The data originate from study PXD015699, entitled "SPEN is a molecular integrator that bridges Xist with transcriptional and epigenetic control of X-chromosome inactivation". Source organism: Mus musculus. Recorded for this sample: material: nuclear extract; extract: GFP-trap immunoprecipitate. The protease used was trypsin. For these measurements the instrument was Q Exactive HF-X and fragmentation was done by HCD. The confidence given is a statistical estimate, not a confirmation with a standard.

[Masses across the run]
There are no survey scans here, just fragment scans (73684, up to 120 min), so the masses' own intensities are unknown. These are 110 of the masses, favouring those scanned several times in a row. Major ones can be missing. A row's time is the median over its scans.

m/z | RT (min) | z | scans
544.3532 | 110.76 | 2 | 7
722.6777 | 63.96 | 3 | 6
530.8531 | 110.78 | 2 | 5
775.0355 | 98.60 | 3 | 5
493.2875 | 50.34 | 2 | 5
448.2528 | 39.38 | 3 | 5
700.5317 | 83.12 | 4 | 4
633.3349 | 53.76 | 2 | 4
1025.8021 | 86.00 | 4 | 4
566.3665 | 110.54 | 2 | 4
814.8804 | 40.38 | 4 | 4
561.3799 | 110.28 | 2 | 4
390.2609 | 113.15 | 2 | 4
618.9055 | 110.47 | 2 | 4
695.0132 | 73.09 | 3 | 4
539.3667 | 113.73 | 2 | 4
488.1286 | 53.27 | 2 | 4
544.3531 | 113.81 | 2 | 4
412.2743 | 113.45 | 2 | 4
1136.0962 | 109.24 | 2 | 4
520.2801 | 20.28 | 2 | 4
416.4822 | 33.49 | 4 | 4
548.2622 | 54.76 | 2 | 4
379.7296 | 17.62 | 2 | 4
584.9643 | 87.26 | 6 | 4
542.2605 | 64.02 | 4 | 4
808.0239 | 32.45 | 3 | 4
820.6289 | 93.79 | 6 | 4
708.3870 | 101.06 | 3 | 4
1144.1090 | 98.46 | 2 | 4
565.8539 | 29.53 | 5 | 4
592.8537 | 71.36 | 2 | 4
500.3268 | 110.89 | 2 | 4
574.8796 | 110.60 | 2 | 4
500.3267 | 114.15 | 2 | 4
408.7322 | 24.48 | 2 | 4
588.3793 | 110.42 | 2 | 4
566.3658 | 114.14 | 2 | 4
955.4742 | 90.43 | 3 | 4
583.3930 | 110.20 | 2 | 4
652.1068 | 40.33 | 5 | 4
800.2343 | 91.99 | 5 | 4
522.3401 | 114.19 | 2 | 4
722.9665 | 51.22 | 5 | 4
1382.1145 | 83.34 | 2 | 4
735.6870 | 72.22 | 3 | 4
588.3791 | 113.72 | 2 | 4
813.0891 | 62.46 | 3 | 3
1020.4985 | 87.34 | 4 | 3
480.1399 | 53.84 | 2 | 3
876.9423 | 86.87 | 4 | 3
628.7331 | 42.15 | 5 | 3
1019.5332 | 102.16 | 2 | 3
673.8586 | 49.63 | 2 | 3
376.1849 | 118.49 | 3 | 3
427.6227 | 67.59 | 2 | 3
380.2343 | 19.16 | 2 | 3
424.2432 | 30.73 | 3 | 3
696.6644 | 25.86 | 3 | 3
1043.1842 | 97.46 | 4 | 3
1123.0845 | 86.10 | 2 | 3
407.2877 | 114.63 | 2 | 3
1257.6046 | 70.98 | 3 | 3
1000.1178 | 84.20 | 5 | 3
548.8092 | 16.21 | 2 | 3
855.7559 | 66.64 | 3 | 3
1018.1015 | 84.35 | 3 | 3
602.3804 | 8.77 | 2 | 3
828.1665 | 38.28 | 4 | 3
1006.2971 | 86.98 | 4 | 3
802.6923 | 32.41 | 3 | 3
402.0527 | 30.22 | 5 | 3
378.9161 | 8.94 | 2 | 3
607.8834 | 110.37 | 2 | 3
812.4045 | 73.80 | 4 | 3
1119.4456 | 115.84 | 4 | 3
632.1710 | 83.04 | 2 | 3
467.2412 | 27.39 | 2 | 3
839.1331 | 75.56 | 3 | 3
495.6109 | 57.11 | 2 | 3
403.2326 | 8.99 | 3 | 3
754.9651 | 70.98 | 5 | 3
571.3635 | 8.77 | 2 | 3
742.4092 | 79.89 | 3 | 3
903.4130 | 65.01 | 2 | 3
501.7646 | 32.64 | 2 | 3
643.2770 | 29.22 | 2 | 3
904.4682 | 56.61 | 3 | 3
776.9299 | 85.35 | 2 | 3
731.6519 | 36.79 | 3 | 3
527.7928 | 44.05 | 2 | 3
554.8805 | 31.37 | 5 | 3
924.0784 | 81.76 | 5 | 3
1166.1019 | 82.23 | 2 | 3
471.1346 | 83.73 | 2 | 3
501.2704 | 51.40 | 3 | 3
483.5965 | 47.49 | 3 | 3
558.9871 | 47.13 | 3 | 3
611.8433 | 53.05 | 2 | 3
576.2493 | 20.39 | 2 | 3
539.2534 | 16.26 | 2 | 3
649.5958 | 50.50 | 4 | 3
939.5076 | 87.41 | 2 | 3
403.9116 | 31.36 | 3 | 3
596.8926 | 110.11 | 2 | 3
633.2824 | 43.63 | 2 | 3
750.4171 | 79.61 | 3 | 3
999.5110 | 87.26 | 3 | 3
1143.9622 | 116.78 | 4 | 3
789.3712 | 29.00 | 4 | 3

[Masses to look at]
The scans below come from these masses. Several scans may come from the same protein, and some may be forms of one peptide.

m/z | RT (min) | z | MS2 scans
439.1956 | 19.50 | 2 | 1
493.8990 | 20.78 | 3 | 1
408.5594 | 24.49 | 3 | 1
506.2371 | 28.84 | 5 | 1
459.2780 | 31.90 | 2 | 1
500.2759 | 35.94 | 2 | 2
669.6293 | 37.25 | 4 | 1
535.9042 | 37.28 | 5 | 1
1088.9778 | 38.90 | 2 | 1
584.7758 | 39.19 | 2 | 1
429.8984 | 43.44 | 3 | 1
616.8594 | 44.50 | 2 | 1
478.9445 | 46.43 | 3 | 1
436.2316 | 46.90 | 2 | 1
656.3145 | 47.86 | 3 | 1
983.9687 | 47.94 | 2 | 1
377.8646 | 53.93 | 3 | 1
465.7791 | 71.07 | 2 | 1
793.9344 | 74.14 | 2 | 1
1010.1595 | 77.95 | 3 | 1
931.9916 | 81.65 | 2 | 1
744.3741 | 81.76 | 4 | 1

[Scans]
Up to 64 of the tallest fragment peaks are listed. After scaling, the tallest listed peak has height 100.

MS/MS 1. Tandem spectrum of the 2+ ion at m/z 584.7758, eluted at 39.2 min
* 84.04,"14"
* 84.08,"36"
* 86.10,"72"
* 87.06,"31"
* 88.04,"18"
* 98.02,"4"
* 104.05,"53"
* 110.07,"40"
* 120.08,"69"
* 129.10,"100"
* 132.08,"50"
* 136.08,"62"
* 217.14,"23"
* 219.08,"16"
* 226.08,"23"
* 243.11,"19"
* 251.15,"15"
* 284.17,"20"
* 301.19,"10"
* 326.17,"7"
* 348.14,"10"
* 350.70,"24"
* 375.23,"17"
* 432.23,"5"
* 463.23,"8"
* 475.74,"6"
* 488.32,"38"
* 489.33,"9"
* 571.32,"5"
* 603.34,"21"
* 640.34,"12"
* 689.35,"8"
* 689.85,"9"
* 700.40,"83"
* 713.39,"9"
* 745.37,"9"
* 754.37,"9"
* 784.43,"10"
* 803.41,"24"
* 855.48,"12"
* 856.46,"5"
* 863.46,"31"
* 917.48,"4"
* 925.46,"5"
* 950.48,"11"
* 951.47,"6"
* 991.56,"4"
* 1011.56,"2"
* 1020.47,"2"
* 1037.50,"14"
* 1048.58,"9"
Peptide matches: {"MSFYNELHK": "99%"}
From: Nucleoporin NUP188 (Nup188, Q6ZQH8)
Marked peaks:
  84.04 imm. E-H2O
  84.08 imm. K-NH3
  86.10 imm. L/I
  87.06 imm. N
  104.05 imm. M
  110.07 imm. H
  120.08 imm. F
  129.10 y1-H2O
  136.08 imm. Y
  219.08 b2
  284.17 y2
  348.14 b3-H2O
  475.74 y7^2+
  640.34 y5
  803.41 y6
  950.48 y7
  1020.47 y8-NH3
  1037.50 y8
Probably co-isolated: NQEDNTGKYPDIISR (3+, m/z 583.95): b2 243.11, y3 375.23, y4 488.32, y5 603.34, y6 700.40, y7 863.46, y8 991.56, y9 1048.58

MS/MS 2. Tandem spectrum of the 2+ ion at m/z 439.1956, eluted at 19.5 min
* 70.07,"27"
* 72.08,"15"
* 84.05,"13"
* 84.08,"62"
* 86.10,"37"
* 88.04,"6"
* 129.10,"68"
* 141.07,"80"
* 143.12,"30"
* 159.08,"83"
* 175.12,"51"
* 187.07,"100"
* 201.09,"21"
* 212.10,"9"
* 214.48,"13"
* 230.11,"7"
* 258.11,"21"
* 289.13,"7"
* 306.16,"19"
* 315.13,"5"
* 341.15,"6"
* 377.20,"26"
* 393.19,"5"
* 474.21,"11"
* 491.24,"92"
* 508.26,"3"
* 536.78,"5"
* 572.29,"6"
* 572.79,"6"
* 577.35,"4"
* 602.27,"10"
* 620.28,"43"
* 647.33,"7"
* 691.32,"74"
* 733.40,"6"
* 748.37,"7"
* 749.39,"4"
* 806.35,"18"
Peptide matches: {"ADAENAMR": "99%"}
From: Nuclear cap-binding protein subunit 2 (Ncbp2, Q9CQ49)
Marked peaks:
  84.05 imm. E-H2O
  88.04 imm. D
  159.08 a2
  175.12 y1
  187.07 b2
  201.09 internal AE
  230.11 a3
  258.11 b3
  289.13 y2-NH3
  306.16 y2
  315.13 internal AEN
  377.20 y3
  474.21 y4-NH3
  491.24 y4
  602.27 y5-H2O
  620.28 y5
  691.32 y6
  806.35 y7

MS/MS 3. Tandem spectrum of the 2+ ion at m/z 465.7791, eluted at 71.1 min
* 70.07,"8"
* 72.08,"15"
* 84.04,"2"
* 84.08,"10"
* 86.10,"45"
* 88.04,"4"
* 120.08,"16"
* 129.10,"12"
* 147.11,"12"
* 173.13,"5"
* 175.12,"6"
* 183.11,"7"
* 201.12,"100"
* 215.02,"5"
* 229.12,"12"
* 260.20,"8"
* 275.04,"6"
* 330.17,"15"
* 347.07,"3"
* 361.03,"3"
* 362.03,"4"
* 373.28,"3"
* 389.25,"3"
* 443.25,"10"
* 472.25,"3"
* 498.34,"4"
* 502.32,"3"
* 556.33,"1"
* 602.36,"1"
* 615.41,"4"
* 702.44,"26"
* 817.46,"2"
Peptide matches: {"DLSLELIK": "99%"}
From: AT-rich interactive domain-containing protein 4A (Arid4a, F8VPQ2)
Marked peaks:
  84.04 imm. E-H2O
  84.08 imm. K-NH3
  86.10 imm. L/I
  88.04 a1
  129.10 y1-H2O
  147.11 y1
  201.12 a2
  229.12 b2
  260.20 y2
  330.17 internal SLE
  373.28 y3
  443.25 internal LSLE
  502.32 y4
  615.41 y5
  702.44 y6

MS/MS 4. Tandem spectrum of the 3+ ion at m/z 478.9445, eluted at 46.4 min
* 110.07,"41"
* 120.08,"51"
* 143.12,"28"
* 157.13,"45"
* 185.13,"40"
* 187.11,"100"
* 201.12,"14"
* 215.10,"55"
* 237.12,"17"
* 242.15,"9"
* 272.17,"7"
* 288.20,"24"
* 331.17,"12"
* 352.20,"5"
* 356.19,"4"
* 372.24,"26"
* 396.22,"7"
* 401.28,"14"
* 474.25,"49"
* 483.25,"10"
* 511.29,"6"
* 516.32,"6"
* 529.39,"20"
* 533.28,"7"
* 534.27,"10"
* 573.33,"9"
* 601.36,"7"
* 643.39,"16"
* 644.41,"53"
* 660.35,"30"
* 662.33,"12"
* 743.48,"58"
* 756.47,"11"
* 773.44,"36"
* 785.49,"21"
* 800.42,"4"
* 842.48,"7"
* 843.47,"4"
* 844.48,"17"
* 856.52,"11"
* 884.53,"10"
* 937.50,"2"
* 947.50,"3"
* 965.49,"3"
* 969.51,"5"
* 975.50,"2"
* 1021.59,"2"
Peptide matches: {"QATLHQLNQILR": "99%"}
From: Mediator of RNA polymerase II transcription subunit 14 (Med14, A2ABV5)
Marked peaks:
  110.07 imm. H
  288.20 y2
  331.17 b6-H2O^2+
  396.22 b4-H2O
  401.28 y3
  511.29 y8^2+
  533.28 b5-H2O
  534.27 b5-NH3
  643.39 y5
  662.33 b6-NH3
  756.47 y6
  884.53 y7
  1021.59 y8

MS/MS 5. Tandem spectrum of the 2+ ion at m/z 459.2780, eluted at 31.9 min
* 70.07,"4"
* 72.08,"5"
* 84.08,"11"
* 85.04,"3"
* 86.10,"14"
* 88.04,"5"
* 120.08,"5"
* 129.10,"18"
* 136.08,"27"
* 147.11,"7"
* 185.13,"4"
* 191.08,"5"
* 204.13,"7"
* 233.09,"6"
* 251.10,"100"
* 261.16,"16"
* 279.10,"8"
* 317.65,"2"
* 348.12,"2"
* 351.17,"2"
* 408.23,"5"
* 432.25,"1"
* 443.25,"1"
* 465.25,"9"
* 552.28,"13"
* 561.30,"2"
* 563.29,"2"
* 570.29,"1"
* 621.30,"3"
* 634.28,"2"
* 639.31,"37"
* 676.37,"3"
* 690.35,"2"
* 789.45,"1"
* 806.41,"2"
Peptide matches: {"KIIMGLDK": "90%"}
From: Nuclear cap-binding protein subunit 2 (Ncbp2, Q9CQ49)
Marked peaks:
  84.08 imm. K-NH3
  86.10 imm. L/I
  88.04 imm. D
  129.10 y1-H2O
  147.11 y1
  432.25 y4
  563.29 y5
  676.37 y6
  789.45 y7

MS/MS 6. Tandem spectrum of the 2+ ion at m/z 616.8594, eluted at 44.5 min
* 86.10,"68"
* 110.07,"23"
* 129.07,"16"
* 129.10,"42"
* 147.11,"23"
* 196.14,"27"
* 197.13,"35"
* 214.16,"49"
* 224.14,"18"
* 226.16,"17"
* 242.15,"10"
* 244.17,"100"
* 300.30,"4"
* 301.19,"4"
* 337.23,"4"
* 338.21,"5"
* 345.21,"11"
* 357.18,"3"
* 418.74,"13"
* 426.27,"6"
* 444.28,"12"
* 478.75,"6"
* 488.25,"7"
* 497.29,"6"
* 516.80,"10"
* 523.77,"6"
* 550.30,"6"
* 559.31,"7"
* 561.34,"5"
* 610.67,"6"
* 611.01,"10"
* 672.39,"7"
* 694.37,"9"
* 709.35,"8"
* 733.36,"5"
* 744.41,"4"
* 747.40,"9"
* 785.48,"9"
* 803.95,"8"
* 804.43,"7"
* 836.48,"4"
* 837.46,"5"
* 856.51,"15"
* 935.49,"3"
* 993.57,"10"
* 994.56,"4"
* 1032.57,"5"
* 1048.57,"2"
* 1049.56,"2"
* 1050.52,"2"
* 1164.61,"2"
Peptide matches: no confident match
Part of the spectrum fits: QIIEQDKHALLDVTPK (3+, m/z 616.68): y1 147.11, b2 242.15, y2 244.17, y3 345.21, y4 444.28, y5 559.31, y6 672.39, y7 785.48, y8 856.51, y9 993.57

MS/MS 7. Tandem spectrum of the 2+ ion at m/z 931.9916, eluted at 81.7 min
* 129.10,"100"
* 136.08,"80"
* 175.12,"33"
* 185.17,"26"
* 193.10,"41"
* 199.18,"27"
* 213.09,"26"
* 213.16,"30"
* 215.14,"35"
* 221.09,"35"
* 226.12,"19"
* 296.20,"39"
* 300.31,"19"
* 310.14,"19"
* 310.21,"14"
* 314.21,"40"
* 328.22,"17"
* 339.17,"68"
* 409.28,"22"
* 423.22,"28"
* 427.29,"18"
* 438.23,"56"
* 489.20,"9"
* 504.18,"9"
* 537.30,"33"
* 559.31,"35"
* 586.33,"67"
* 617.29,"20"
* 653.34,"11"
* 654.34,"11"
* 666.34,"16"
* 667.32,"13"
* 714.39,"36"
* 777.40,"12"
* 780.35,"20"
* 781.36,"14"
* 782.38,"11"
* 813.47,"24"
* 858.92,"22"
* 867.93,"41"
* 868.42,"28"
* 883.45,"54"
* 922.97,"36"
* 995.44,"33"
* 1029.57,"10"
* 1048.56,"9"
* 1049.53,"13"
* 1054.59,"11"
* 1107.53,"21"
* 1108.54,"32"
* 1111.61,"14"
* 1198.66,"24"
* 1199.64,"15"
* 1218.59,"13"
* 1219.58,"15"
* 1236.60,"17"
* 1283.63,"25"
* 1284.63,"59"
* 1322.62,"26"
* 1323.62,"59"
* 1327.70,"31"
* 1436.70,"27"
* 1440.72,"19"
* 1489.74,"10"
Peptide matches: {"VLTLLSQ(deam)IDVNNEFEK": "90%"}
From: MKIAA0225 protein (Nup205, Q6ZQG1)
Marked peaks:
  129.10 y1-H2O
  185.17 a2
  213.16 b2
  296.20 b3-H2O
  310.21 internal LTL-H2O
  314.21 b3
  328.22 internal LTL
  409.28 b4-H2O
  423.22 y3
  427.29 b4
  780.35 y6
  922.97 precursor-H2O^2+
  1107.53 y9
  1236.60 y10
  1323.62 y11
  1436.70 y12

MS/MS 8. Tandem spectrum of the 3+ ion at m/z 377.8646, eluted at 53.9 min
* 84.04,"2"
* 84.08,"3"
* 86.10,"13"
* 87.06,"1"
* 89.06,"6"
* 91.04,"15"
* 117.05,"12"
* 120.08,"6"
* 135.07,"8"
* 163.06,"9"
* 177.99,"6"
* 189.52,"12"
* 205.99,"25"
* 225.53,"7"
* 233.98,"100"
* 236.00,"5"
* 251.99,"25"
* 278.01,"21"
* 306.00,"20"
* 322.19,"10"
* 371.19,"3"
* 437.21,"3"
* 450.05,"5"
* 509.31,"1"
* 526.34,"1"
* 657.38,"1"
Peptide matches: {"LQEPNLDFR": "90%"}
From: MKIAA0225 protein (Nup205, Q6ZQG1)
Marked peaks:
  84.04 imm. E-H2O
  86.10 imm. L/I
  87.06 imm. N
  120.08 imm. F
  322.19 y2
  371.19 b3
  437.21 y3

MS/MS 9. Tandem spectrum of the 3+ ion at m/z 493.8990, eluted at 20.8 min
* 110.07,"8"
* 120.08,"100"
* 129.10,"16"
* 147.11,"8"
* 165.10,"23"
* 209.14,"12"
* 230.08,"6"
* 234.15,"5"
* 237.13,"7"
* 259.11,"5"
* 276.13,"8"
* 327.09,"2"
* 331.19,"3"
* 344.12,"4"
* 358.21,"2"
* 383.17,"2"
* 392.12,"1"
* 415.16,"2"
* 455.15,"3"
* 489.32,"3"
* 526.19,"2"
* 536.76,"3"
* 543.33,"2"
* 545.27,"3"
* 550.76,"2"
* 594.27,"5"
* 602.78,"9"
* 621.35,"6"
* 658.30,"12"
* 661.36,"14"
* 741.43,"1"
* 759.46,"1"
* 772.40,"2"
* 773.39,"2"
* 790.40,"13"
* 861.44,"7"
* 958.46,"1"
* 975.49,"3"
Peptide matches: {"FQDNNAEGDRVSK": "99%"}
From: MKIAA0225 protein (Nup205, Q6ZQG1)
Marked peaks:
  120.08 imm. F
  129.10 y1-H2O
  147.11 y1
  230.08 internal DN
  234.15 y2
  259.11 b2-NH3
  276.13 b2
  331.19 y6^2+
  344.12 internal DNN
  415.16 internal DNNA
  489.32 y4
  536.76 y10-NH3^2+
  545.27 y10^2+
  594.27 y11-NH3^2+
  602.78 y11^2+
  661.36 y6
  772.40 y7-H2O
  790.40 y7
  861.44 y8
  958.46 y9-NH3
  975.49 y9

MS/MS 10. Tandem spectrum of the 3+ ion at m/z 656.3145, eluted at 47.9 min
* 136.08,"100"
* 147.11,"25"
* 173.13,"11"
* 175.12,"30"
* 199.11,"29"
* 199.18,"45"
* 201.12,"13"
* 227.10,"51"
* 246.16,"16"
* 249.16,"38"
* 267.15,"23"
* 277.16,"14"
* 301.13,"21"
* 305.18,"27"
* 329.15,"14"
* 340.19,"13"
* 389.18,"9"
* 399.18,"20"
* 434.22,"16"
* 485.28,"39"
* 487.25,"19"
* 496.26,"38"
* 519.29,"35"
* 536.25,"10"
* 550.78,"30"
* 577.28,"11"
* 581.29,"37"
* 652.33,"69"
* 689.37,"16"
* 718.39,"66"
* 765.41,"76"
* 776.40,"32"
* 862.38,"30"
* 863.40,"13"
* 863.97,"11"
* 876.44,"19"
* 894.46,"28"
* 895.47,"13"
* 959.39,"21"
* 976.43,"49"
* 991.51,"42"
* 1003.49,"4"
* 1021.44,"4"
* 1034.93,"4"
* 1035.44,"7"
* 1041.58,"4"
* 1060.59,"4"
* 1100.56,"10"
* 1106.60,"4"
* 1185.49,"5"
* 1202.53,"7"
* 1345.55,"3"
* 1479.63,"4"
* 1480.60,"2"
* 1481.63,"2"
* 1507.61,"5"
Peptide matches: {"YLYHGNNNPELAFESAK": "99%"}
From: MKIAA0225 protein (Nup205, Q6ZQG1)
Marked peaks:
  136.08 imm. Y
  147.11 y1
  199.11 internal PE-CO
  201.12 y2-NH3
  227.10 internal PE
  249.16 a2
  277.16 b2
  301.13 internal YH
  305.18 y3
  340.19 internal PEL
  434.22 y4
  487.25 y9-H2O^2+
  496.26 y9^2+
  577.28 b4
  581.29 y5
  652.33 y6
  765.41 y7
  862.38 b7
  876.44 y8-H2O
  894.46 y8
  959.39 b8-NH3
  976.43 b8
  991.51 y9
  1185.49 b10-NH3
  1202.53 b10

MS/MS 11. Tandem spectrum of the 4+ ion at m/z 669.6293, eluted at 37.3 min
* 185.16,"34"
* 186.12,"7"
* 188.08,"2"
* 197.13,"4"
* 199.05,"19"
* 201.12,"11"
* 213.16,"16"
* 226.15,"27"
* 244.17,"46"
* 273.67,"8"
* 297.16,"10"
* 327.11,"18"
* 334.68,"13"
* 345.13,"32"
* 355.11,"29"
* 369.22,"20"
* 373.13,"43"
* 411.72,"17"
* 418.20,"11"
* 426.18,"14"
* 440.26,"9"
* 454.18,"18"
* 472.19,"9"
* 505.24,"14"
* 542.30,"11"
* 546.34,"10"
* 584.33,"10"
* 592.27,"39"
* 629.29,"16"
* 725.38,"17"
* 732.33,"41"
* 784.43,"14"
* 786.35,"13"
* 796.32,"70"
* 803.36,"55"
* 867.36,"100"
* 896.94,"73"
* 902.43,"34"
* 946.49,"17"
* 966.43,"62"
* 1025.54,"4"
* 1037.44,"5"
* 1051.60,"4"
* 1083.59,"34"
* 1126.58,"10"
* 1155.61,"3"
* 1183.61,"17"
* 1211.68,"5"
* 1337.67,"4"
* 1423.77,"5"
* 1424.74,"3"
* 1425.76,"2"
Peptide matches: {"VTNVNKQPKPTASVKPVQMEALAPK": "60%", "something unlisted": "40%"}
From: G2/mitotic-specific cyclin-B2 (Ccnb2, P30276), if the peptide is right
Marked peaks:
  201.12 b2
  226.15 y2-H2O
  244.17 y2
  297.16 b3-H2O
  542.30 y10^2+
  784.43 b7
  1083.59 y10
  1211.68 y11
Probably co-isolated: IVAERPGTNSTGPGPMAPPR (3+, m/z 669.01): b2 213.16, y3 369.22, y4 440.26, y7 725.38, b10 1025.54, b12 1183.61

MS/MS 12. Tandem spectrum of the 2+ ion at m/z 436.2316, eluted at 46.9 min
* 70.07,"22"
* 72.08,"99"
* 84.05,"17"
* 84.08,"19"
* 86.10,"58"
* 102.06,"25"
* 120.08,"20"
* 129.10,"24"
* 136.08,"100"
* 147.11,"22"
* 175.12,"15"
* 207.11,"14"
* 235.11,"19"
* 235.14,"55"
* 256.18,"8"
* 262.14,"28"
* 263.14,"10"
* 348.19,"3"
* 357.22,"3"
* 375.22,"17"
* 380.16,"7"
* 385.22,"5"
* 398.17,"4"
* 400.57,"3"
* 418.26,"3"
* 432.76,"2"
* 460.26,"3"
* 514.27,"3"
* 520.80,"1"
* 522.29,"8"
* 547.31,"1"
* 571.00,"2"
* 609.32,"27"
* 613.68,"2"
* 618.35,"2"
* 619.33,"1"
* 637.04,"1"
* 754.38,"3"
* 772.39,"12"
Peptide matches: {"VYSFLDK": "99%"}
From: Nucleoporin NUP188 (Nup188, Q6ZQH8)
Marked peaks:
  72.08 imm. V
  84.08 imm. K-NH3
  86.10 imm. L/I
  120.08 imm. F
  129.10 y1-H2O
  136.08 imm. Y
  147.11 y1
  207.11 internal SF-CO
  235.11 internal SF
  235.14 a2
  262.14 y2
  263.14 b2
  348.19 internal SFL
  375.22 y3
  380.16 internal YSF-H2O
  398.17 internal YSF
  522.29 y4
  609.32 y5
  754.38 y6-H2O
  772.39 y6

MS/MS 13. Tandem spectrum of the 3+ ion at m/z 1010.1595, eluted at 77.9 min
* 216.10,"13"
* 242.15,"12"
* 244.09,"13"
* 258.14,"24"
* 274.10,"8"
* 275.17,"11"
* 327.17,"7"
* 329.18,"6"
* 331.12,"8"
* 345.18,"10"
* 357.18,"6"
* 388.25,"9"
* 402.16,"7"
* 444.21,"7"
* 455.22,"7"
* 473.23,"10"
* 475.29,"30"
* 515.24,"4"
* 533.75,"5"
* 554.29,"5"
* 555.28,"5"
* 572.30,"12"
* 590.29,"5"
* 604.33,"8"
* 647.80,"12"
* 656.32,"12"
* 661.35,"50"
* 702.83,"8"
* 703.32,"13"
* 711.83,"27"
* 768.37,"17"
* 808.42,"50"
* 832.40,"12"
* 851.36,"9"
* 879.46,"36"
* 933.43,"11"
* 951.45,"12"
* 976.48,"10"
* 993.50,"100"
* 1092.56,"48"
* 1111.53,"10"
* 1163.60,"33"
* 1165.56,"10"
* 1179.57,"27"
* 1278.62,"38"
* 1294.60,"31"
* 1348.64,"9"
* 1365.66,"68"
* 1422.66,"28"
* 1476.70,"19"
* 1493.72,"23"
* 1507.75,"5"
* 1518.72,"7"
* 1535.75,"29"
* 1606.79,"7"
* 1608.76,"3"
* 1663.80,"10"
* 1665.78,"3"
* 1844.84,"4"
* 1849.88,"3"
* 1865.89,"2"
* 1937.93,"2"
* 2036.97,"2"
Peptide matches: {"SGLSQVNQHDIDQLQSDAVNAFGESLQK": "99%"}
From: MKIAA0225 protein (Nup205, Q6ZQG1)
Marked peaks:
  216.10 internal SQ
  242.15 internal QL
  244.09 internal DQ
  258.14 b3
  274.10 internal SDA
  275.17 y2
  327.17 b4-H2O
  329.18 internal LSQ
  331.12 internal QSD
  345.18 b4
  357.18 internal IDQ
  388.25 y3
  402.16 internal QSDA
  444.21 internal LQSD
  455.22 b5-H2O
  473.23 b5
  475.29 y4
  533.75 b10^2+
  554.29 b6-H2O
  555.28 b6-NH3
  572.30 b6
  590.29 b11^2+
  604.33 y5
  647.80 b12^2+
  661.35 y6
  702.83 b13-H2O^2+
  703.32 b13-NH3^2+
  711.83 b13^2+
  768.37 b14^2+
  808.42 y7
  832.40 b15^2+
  879.46 y8
  933.43 b17^2+
  976.48 y9-NH3
  993.50 y9
  1092.56 y10
  1163.60 y11
  1179.57 b11
  1278.62 y12
  1294.60 b12
  1348.64 y13-NH3
  1365.66 y13
  1422.66 b13
  1476.70 y14-NH3
  1493.72 y14
  1507.75 a14
  1518.72 b14-NH3
  1535.75 b14
  1606.79 y15
  1663.80 b15
  1849.88 y17

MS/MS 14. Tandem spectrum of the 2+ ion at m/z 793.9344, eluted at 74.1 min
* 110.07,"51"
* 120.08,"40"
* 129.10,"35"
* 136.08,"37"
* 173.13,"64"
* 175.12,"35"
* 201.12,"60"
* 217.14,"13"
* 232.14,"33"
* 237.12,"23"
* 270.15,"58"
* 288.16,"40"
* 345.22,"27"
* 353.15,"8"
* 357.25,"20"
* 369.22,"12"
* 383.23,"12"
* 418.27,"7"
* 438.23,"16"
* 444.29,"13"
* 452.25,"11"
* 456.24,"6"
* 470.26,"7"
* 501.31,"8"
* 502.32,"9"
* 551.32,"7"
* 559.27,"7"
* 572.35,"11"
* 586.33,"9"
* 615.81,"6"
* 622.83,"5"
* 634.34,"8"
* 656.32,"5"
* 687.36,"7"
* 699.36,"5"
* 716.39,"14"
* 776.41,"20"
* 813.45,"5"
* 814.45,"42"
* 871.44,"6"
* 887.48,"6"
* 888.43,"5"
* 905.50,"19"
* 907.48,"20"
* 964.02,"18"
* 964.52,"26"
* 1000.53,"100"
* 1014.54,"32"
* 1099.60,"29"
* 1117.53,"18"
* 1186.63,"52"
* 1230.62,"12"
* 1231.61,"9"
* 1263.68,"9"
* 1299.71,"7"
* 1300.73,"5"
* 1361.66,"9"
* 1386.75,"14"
Peptide matches: {"SLSLSVWNQQVLGR": "99%"}
From: Mediator of RNA polymerase II transcription subunit 14 (Med14, A2ABV5)
Marked peaks:
  173.13 a2
  175.12 y1
  201.12 b2
  232.14 y2
  270.15 b3-H2O
  288.16 b3
  345.22 y3
  383.23 b4-H2O
  444.29 y4
  470.26 b5-H2O
  572.35 y5
  814.45 y7
  1000.53 y8
  1099.60 y9
  1186.63 y10
  1299.71 y11
  1386.75 y12

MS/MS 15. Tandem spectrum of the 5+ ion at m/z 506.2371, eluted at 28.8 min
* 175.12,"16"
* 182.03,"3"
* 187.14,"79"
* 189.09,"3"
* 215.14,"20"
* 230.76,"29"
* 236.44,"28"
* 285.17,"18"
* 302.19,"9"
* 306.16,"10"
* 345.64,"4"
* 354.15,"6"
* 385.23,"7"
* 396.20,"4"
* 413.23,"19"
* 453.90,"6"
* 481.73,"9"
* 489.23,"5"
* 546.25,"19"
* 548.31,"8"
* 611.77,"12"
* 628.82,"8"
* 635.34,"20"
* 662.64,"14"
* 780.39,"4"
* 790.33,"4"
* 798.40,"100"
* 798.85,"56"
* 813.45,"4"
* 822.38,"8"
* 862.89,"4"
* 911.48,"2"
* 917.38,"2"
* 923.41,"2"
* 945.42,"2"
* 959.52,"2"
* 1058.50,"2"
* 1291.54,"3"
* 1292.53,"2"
Peptide matches: {"RQQEGGFKPNYMENREQEMR": "99%"}
From: Paraspeckle component 1 (Pspc1, Q8R326)
Marked peaks:
  175.12 y1
  285.17 b2
  306.16 y2
  385.23 a3
  396.20 b3-NH3
  413.23 b3
  481.73 y7^2+
  546.25 y8^2+
  611.77 y9^2+
  662.64 y16^3+
  790.33 y12-NH3^2+
  798.85 y12^2+
  862.89 y13^2+
  945.42 y7-NH3

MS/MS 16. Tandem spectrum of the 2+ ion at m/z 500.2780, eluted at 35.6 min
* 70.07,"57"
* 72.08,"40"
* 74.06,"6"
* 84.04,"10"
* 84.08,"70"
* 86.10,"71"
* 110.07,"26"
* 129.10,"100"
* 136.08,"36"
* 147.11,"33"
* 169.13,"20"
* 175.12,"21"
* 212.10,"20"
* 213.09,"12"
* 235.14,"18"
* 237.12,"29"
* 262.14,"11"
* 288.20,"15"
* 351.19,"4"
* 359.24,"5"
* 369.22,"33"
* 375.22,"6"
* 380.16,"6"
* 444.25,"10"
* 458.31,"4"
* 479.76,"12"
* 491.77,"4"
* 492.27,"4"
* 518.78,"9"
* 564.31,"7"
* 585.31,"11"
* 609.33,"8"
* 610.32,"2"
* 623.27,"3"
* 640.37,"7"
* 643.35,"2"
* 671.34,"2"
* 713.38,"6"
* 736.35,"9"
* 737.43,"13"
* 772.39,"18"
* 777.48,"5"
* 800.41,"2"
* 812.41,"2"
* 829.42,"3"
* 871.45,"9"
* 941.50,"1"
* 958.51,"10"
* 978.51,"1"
Against scan 12, the neutral mass is about 128.09 Da heavier. The peaks in common include scan 12's y1, y2, y3, y5 and y6.
Peptide matches: {"KVYSFLDK": "99%"}
From: Nucleoporin NUP188 (Nup188, Q6ZQH8)
Marked peaks:
  72.08 imm. V
  84.08 imm. K-NH3
  86.10 imm. L/I
  129.10 y1-H2O
  136.08 imm. Y
  147.11 y1
  262.14 y2
  375.22 y3
  491.77 precursor-NH3^2+
  492.27 precursor-NH3^2+ M+1
  609.33 y5
  772.39 y6
  871.45 y7

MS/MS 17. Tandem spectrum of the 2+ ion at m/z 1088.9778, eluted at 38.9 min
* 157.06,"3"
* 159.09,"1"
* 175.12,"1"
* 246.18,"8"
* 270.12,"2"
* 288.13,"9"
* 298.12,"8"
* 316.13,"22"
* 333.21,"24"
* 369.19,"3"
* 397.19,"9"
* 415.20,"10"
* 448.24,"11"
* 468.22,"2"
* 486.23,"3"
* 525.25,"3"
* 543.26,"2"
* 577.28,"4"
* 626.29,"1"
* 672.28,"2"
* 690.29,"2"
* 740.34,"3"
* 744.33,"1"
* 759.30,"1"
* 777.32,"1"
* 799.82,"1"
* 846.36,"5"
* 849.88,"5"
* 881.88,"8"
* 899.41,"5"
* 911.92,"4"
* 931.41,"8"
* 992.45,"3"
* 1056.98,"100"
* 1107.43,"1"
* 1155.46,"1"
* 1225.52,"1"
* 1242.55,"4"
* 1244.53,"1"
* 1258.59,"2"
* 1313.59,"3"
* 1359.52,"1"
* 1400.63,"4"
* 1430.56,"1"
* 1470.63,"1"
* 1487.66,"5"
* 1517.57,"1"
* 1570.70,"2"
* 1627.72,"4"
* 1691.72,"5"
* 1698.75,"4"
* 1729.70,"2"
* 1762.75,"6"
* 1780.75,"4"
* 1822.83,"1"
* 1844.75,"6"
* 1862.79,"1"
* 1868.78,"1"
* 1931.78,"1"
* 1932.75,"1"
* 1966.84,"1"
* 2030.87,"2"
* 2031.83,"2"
Peptide matches: {"VMSSSNPDLTGSHCAADEEVK": "90%"}
From: Dedicator of cytokinesis protein 8 (Dock8, Q8C147)
Marked peaks:
  246.18 y2
  744.33 b15^2+
  846.36 y8-H2O
  931.41 b9
  1313.59 b13
  1470.63 b15-NH3
  1487.66 b15
  1931.78 b19
  2030.87 b20

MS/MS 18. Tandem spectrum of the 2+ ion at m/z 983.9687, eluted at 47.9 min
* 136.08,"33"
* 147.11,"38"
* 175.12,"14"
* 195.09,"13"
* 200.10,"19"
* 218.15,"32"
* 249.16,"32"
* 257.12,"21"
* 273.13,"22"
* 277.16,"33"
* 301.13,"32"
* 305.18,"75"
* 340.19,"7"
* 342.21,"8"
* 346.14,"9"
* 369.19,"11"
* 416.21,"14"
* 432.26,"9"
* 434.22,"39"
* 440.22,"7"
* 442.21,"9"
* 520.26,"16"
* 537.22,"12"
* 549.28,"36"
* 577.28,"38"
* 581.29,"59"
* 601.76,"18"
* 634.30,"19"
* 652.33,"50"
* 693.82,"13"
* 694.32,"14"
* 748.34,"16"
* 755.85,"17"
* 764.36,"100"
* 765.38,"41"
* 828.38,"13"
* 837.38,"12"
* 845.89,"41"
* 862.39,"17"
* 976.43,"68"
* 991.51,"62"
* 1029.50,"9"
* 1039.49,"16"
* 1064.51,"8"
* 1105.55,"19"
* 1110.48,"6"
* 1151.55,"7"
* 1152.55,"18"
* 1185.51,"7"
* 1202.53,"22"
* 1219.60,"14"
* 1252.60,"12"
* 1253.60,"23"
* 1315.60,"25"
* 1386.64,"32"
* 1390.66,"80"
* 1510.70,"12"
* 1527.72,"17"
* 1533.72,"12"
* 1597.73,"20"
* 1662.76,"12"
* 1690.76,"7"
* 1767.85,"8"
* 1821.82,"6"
Same neutral mass as scan 10, at another charge and at about the same time. Shared peaks include that scan's b8, b10, y1, y3, y4, y5, y6 and y9.
Peptide matches: {"YLYHGNNNPELAFESAK": "99%"}
From: MKIAA0225 protein (Nup205, Q6ZQG1)
Marked peaks:
  136.08 imm. Y
  147.11 y1
  195.09 internal HG
  218.15 y2
  249.16 a2
  273.13 internal YH-CO
  277.16 b2
  301.13 internal YH
  305.18 y3
  340.19 internal PEL
  416.21 y4-H2O
  434.22 y4
  440.22 b3
  549.28 a4
  577.28 b4
  581.29 y5
  601.76 b10^2+
  634.30 b5
  652.33 y6
  693.82 b12^2+
  694.32 b12^2+ M+1
  748.34 b6
  755.85 y14-NH3^2+
  764.36 y14^2+
  837.38 y15-NH3^2+
  845.89 y15^2+
  862.39 b7
  976.43 b8
  991.51 y9
  1105.55 y10
  1202.53 b10
  1219.60 y11
  1315.60 b11
  1386.64 b12
  1390.66 y13
  1510.70 y14-NH3
  1527.72 y14
  1533.72 b13
  1662.76 b14

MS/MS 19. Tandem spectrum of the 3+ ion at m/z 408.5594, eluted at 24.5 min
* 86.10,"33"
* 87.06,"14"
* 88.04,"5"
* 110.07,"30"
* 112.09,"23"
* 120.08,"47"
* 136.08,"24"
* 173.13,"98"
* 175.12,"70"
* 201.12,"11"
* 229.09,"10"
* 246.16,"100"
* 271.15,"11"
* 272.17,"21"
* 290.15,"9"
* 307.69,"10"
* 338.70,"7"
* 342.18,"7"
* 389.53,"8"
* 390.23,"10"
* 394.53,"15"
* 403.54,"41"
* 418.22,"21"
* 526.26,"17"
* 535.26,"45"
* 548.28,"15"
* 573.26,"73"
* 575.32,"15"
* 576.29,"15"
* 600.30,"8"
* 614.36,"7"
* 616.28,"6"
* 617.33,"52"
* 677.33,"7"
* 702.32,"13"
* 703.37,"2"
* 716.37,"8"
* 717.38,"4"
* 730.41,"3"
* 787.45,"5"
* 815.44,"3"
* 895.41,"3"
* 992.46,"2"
Peptide matches: {"YLRDPAVHPR": "75%", "something unlisted": "25%"}
From: Nucleoporin NUP188 (Nup188, Q6ZQH8), if the peptide is right
Marked peaks:
  86.10 imm. L/I
  88.04 imm. D
  110.07 imm. H
  112.09 imm. R-NH3
  136.08 imm. Y
  175.12 y1
  272.17 y2
  338.70 y6^2+
  548.28 b4
  716.37 b6
  787.45 a7
  815.44 b7

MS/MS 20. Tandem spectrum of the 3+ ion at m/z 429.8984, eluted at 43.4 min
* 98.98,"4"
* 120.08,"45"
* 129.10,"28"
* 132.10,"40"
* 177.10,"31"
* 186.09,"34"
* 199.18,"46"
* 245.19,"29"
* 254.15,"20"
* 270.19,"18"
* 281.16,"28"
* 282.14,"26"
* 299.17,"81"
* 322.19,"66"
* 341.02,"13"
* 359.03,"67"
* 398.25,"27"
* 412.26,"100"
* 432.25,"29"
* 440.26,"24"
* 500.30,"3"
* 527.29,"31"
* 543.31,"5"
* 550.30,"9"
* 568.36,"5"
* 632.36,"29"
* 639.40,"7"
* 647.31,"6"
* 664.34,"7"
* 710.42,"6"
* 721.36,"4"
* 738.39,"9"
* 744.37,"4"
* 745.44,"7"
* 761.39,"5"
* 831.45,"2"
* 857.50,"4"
Peptide matches: {"RLQEPNLDFR": "99%"}
From: MKIAA0225 protein (Nup205, Q6ZQG1)
Marked peaks:
  120.08 imm. F
  270.19 b2
  322.19 y2
  398.25 b3
  527.29 b4
  550.30 y4
  647.31 y5-NH3
  664.34 y5
  721.36 b6-NH3
  738.39 b6
  744.37 y6-NH3
  761.39 y6

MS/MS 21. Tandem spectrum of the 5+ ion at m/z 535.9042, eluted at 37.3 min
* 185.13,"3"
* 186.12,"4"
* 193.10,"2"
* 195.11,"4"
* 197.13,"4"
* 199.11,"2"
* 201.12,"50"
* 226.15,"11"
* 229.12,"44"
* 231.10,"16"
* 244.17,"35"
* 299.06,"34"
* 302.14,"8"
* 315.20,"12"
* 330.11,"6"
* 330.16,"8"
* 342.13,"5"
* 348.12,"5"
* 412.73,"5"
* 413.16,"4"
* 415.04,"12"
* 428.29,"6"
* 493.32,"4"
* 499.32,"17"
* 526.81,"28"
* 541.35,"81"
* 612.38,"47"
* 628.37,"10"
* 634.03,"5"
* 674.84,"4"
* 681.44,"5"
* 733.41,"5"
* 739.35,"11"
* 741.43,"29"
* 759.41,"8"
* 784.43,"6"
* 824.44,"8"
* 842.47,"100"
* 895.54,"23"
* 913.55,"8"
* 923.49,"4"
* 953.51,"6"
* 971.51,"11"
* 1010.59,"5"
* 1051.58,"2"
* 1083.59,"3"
Peptide matches: {"VTNVNKQPKPTASVKPVQMEALAPK": "90%"}
From: G2/mitotic-specific cyclin-B2 (Ccnb2, P30276)
Marked peaks:
  201.12 b2
  226.15 y2-H2O
  244.17 y2
  315.20 y3
  428.29 y4
  499.32 y5
  628.37 y6
  759.41 y7
  784.43 b7
  1083.59 y10
Probably co-isolated: VETEAPGLVR (2+, m/z 535.80): b2 229.12, b3 330.16, y5 541.35, y6 612.38, y7 741.43, y8 842.47, y9 971.51

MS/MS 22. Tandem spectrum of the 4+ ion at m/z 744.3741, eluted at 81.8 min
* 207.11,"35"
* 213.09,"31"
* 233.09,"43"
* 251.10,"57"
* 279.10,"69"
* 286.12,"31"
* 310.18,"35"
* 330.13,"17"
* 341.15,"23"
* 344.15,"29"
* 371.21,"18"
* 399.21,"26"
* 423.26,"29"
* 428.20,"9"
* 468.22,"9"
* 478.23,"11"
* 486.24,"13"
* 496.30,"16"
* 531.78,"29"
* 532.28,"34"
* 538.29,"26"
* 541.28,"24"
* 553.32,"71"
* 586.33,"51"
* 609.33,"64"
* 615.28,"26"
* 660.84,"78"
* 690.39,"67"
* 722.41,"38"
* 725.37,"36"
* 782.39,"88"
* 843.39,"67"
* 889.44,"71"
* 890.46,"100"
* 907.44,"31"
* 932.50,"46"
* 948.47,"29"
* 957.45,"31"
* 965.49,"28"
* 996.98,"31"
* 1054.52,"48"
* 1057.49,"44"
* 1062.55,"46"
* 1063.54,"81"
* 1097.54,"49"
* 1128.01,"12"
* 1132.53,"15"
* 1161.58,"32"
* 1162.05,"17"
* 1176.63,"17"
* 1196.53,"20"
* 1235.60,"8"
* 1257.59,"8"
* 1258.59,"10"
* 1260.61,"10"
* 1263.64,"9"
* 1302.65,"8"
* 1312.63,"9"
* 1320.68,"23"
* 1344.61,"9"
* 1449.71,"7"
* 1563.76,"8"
Peptide matches: {"AALPGMLSELDVDVNEGSLMELHGHIAR": "90%"}
From: MKIAA0225 protein (Nup205, Q6ZQG1)
Marked peaks:
  286.12 internal PGM
  330.13 internal DVD
  399.21 internal LPGM
  486.24 internal PGMLS
  496.30 y4
  532.28 y9^2+
  541.28 b6
  553.32 y5
  615.28 internal PGMLSE
  660.84 y12^2+
  690.39 y6
  725.37 y13^2+
  782.39 y14^2+
  889.44 y16^2+
  932.50 y8
  1063.54 y9
  1176.63 y10
  1263.64 y11
  1302.65 y12-H2O
  1312.63 b13
  1320.68 y12
  1449.71 y13
  1563.76 y14

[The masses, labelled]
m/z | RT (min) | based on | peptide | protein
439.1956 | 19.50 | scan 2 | ADAENAMR | Ncbp2
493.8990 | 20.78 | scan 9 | FQDNNAEGDRVSK | Nup205
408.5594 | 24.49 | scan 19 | YLRDPAVHPR (uncertain) | Nup188, if the peptide is right
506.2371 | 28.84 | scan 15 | RQQEGGFKPNYMENREQEMR | Pspc1
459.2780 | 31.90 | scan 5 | KIIMGLDK | Ncbp2
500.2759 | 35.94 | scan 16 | KVYSFLDK | Nup188
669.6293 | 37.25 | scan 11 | VTNVNKQPKPTASVKPVQMEALAPK (uncertain) | Ccnb2, if the peptide is right
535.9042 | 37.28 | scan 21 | VTNVNKQPKPTASVKPVQMEALAPK | Ccnb2
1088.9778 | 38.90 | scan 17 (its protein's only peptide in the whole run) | VMSSSNPDLTGSHCAADEEVK | Dock8 (rests on one peptide)
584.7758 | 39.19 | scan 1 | MSFYNELHK | Nup188
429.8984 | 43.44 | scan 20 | RLQEPNLDFR | Nup205
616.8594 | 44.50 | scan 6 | unknown | -
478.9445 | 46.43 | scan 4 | QATLHQLNQILR | Med14
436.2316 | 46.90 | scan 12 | VYSFLDK | Nup188
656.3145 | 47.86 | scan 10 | YLYHGNNNPELAFESAK | Nup205
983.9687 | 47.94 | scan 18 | YLYHGNNNPELAFESAK | Nup205
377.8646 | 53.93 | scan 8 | LQEPNLDFR | Nup205
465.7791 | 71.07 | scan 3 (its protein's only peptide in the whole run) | DLSLELIK | Arid4a (rests on one peptide)
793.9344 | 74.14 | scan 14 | SLSLSVWNQQVLGR | Med14
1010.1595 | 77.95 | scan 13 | SGLSQVNQHDIDQLQSDAVNAFGESLQK | Nup205
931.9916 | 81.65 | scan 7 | VLTLLSQ(deam)IDVNNEFEK | Nup205
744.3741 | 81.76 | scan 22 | AALPGMLSELDVDVNEGSLMELHGHIAR | Nup205

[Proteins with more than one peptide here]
- Scans 1, 12 and 16: 3 peptides of Nucleoporin NUP188 (Nup188, Q6ZQH8). These scans cover residues 463-479 of its 1759 residues. Scan 19 may belong here too.
- Scans 2 and 5: 2 peptides of Nuclear cap-binding protein subunit 2 (Ncbp2, Q9CQ49). These scans cover residues 68-75 and 92-99 of its 156 residues.
- Scans 4 and 14: 2 peptides of Mediator of RNA polymerase II transcription subunit 14 (Med14, A2ABV5). These scans cover residues 195-206 and 340-353 of its 1459 residues.
- Scans 7, 8, 9, 10, 13, 18, 20 and 22: 7 peptides of MKIAA0225 protein (Nup205, Q6ZQG1). These scans cover residues 245-260, 961-977, 1742-1769, 1792-1804 and 1995-2032 of its 2067 residues.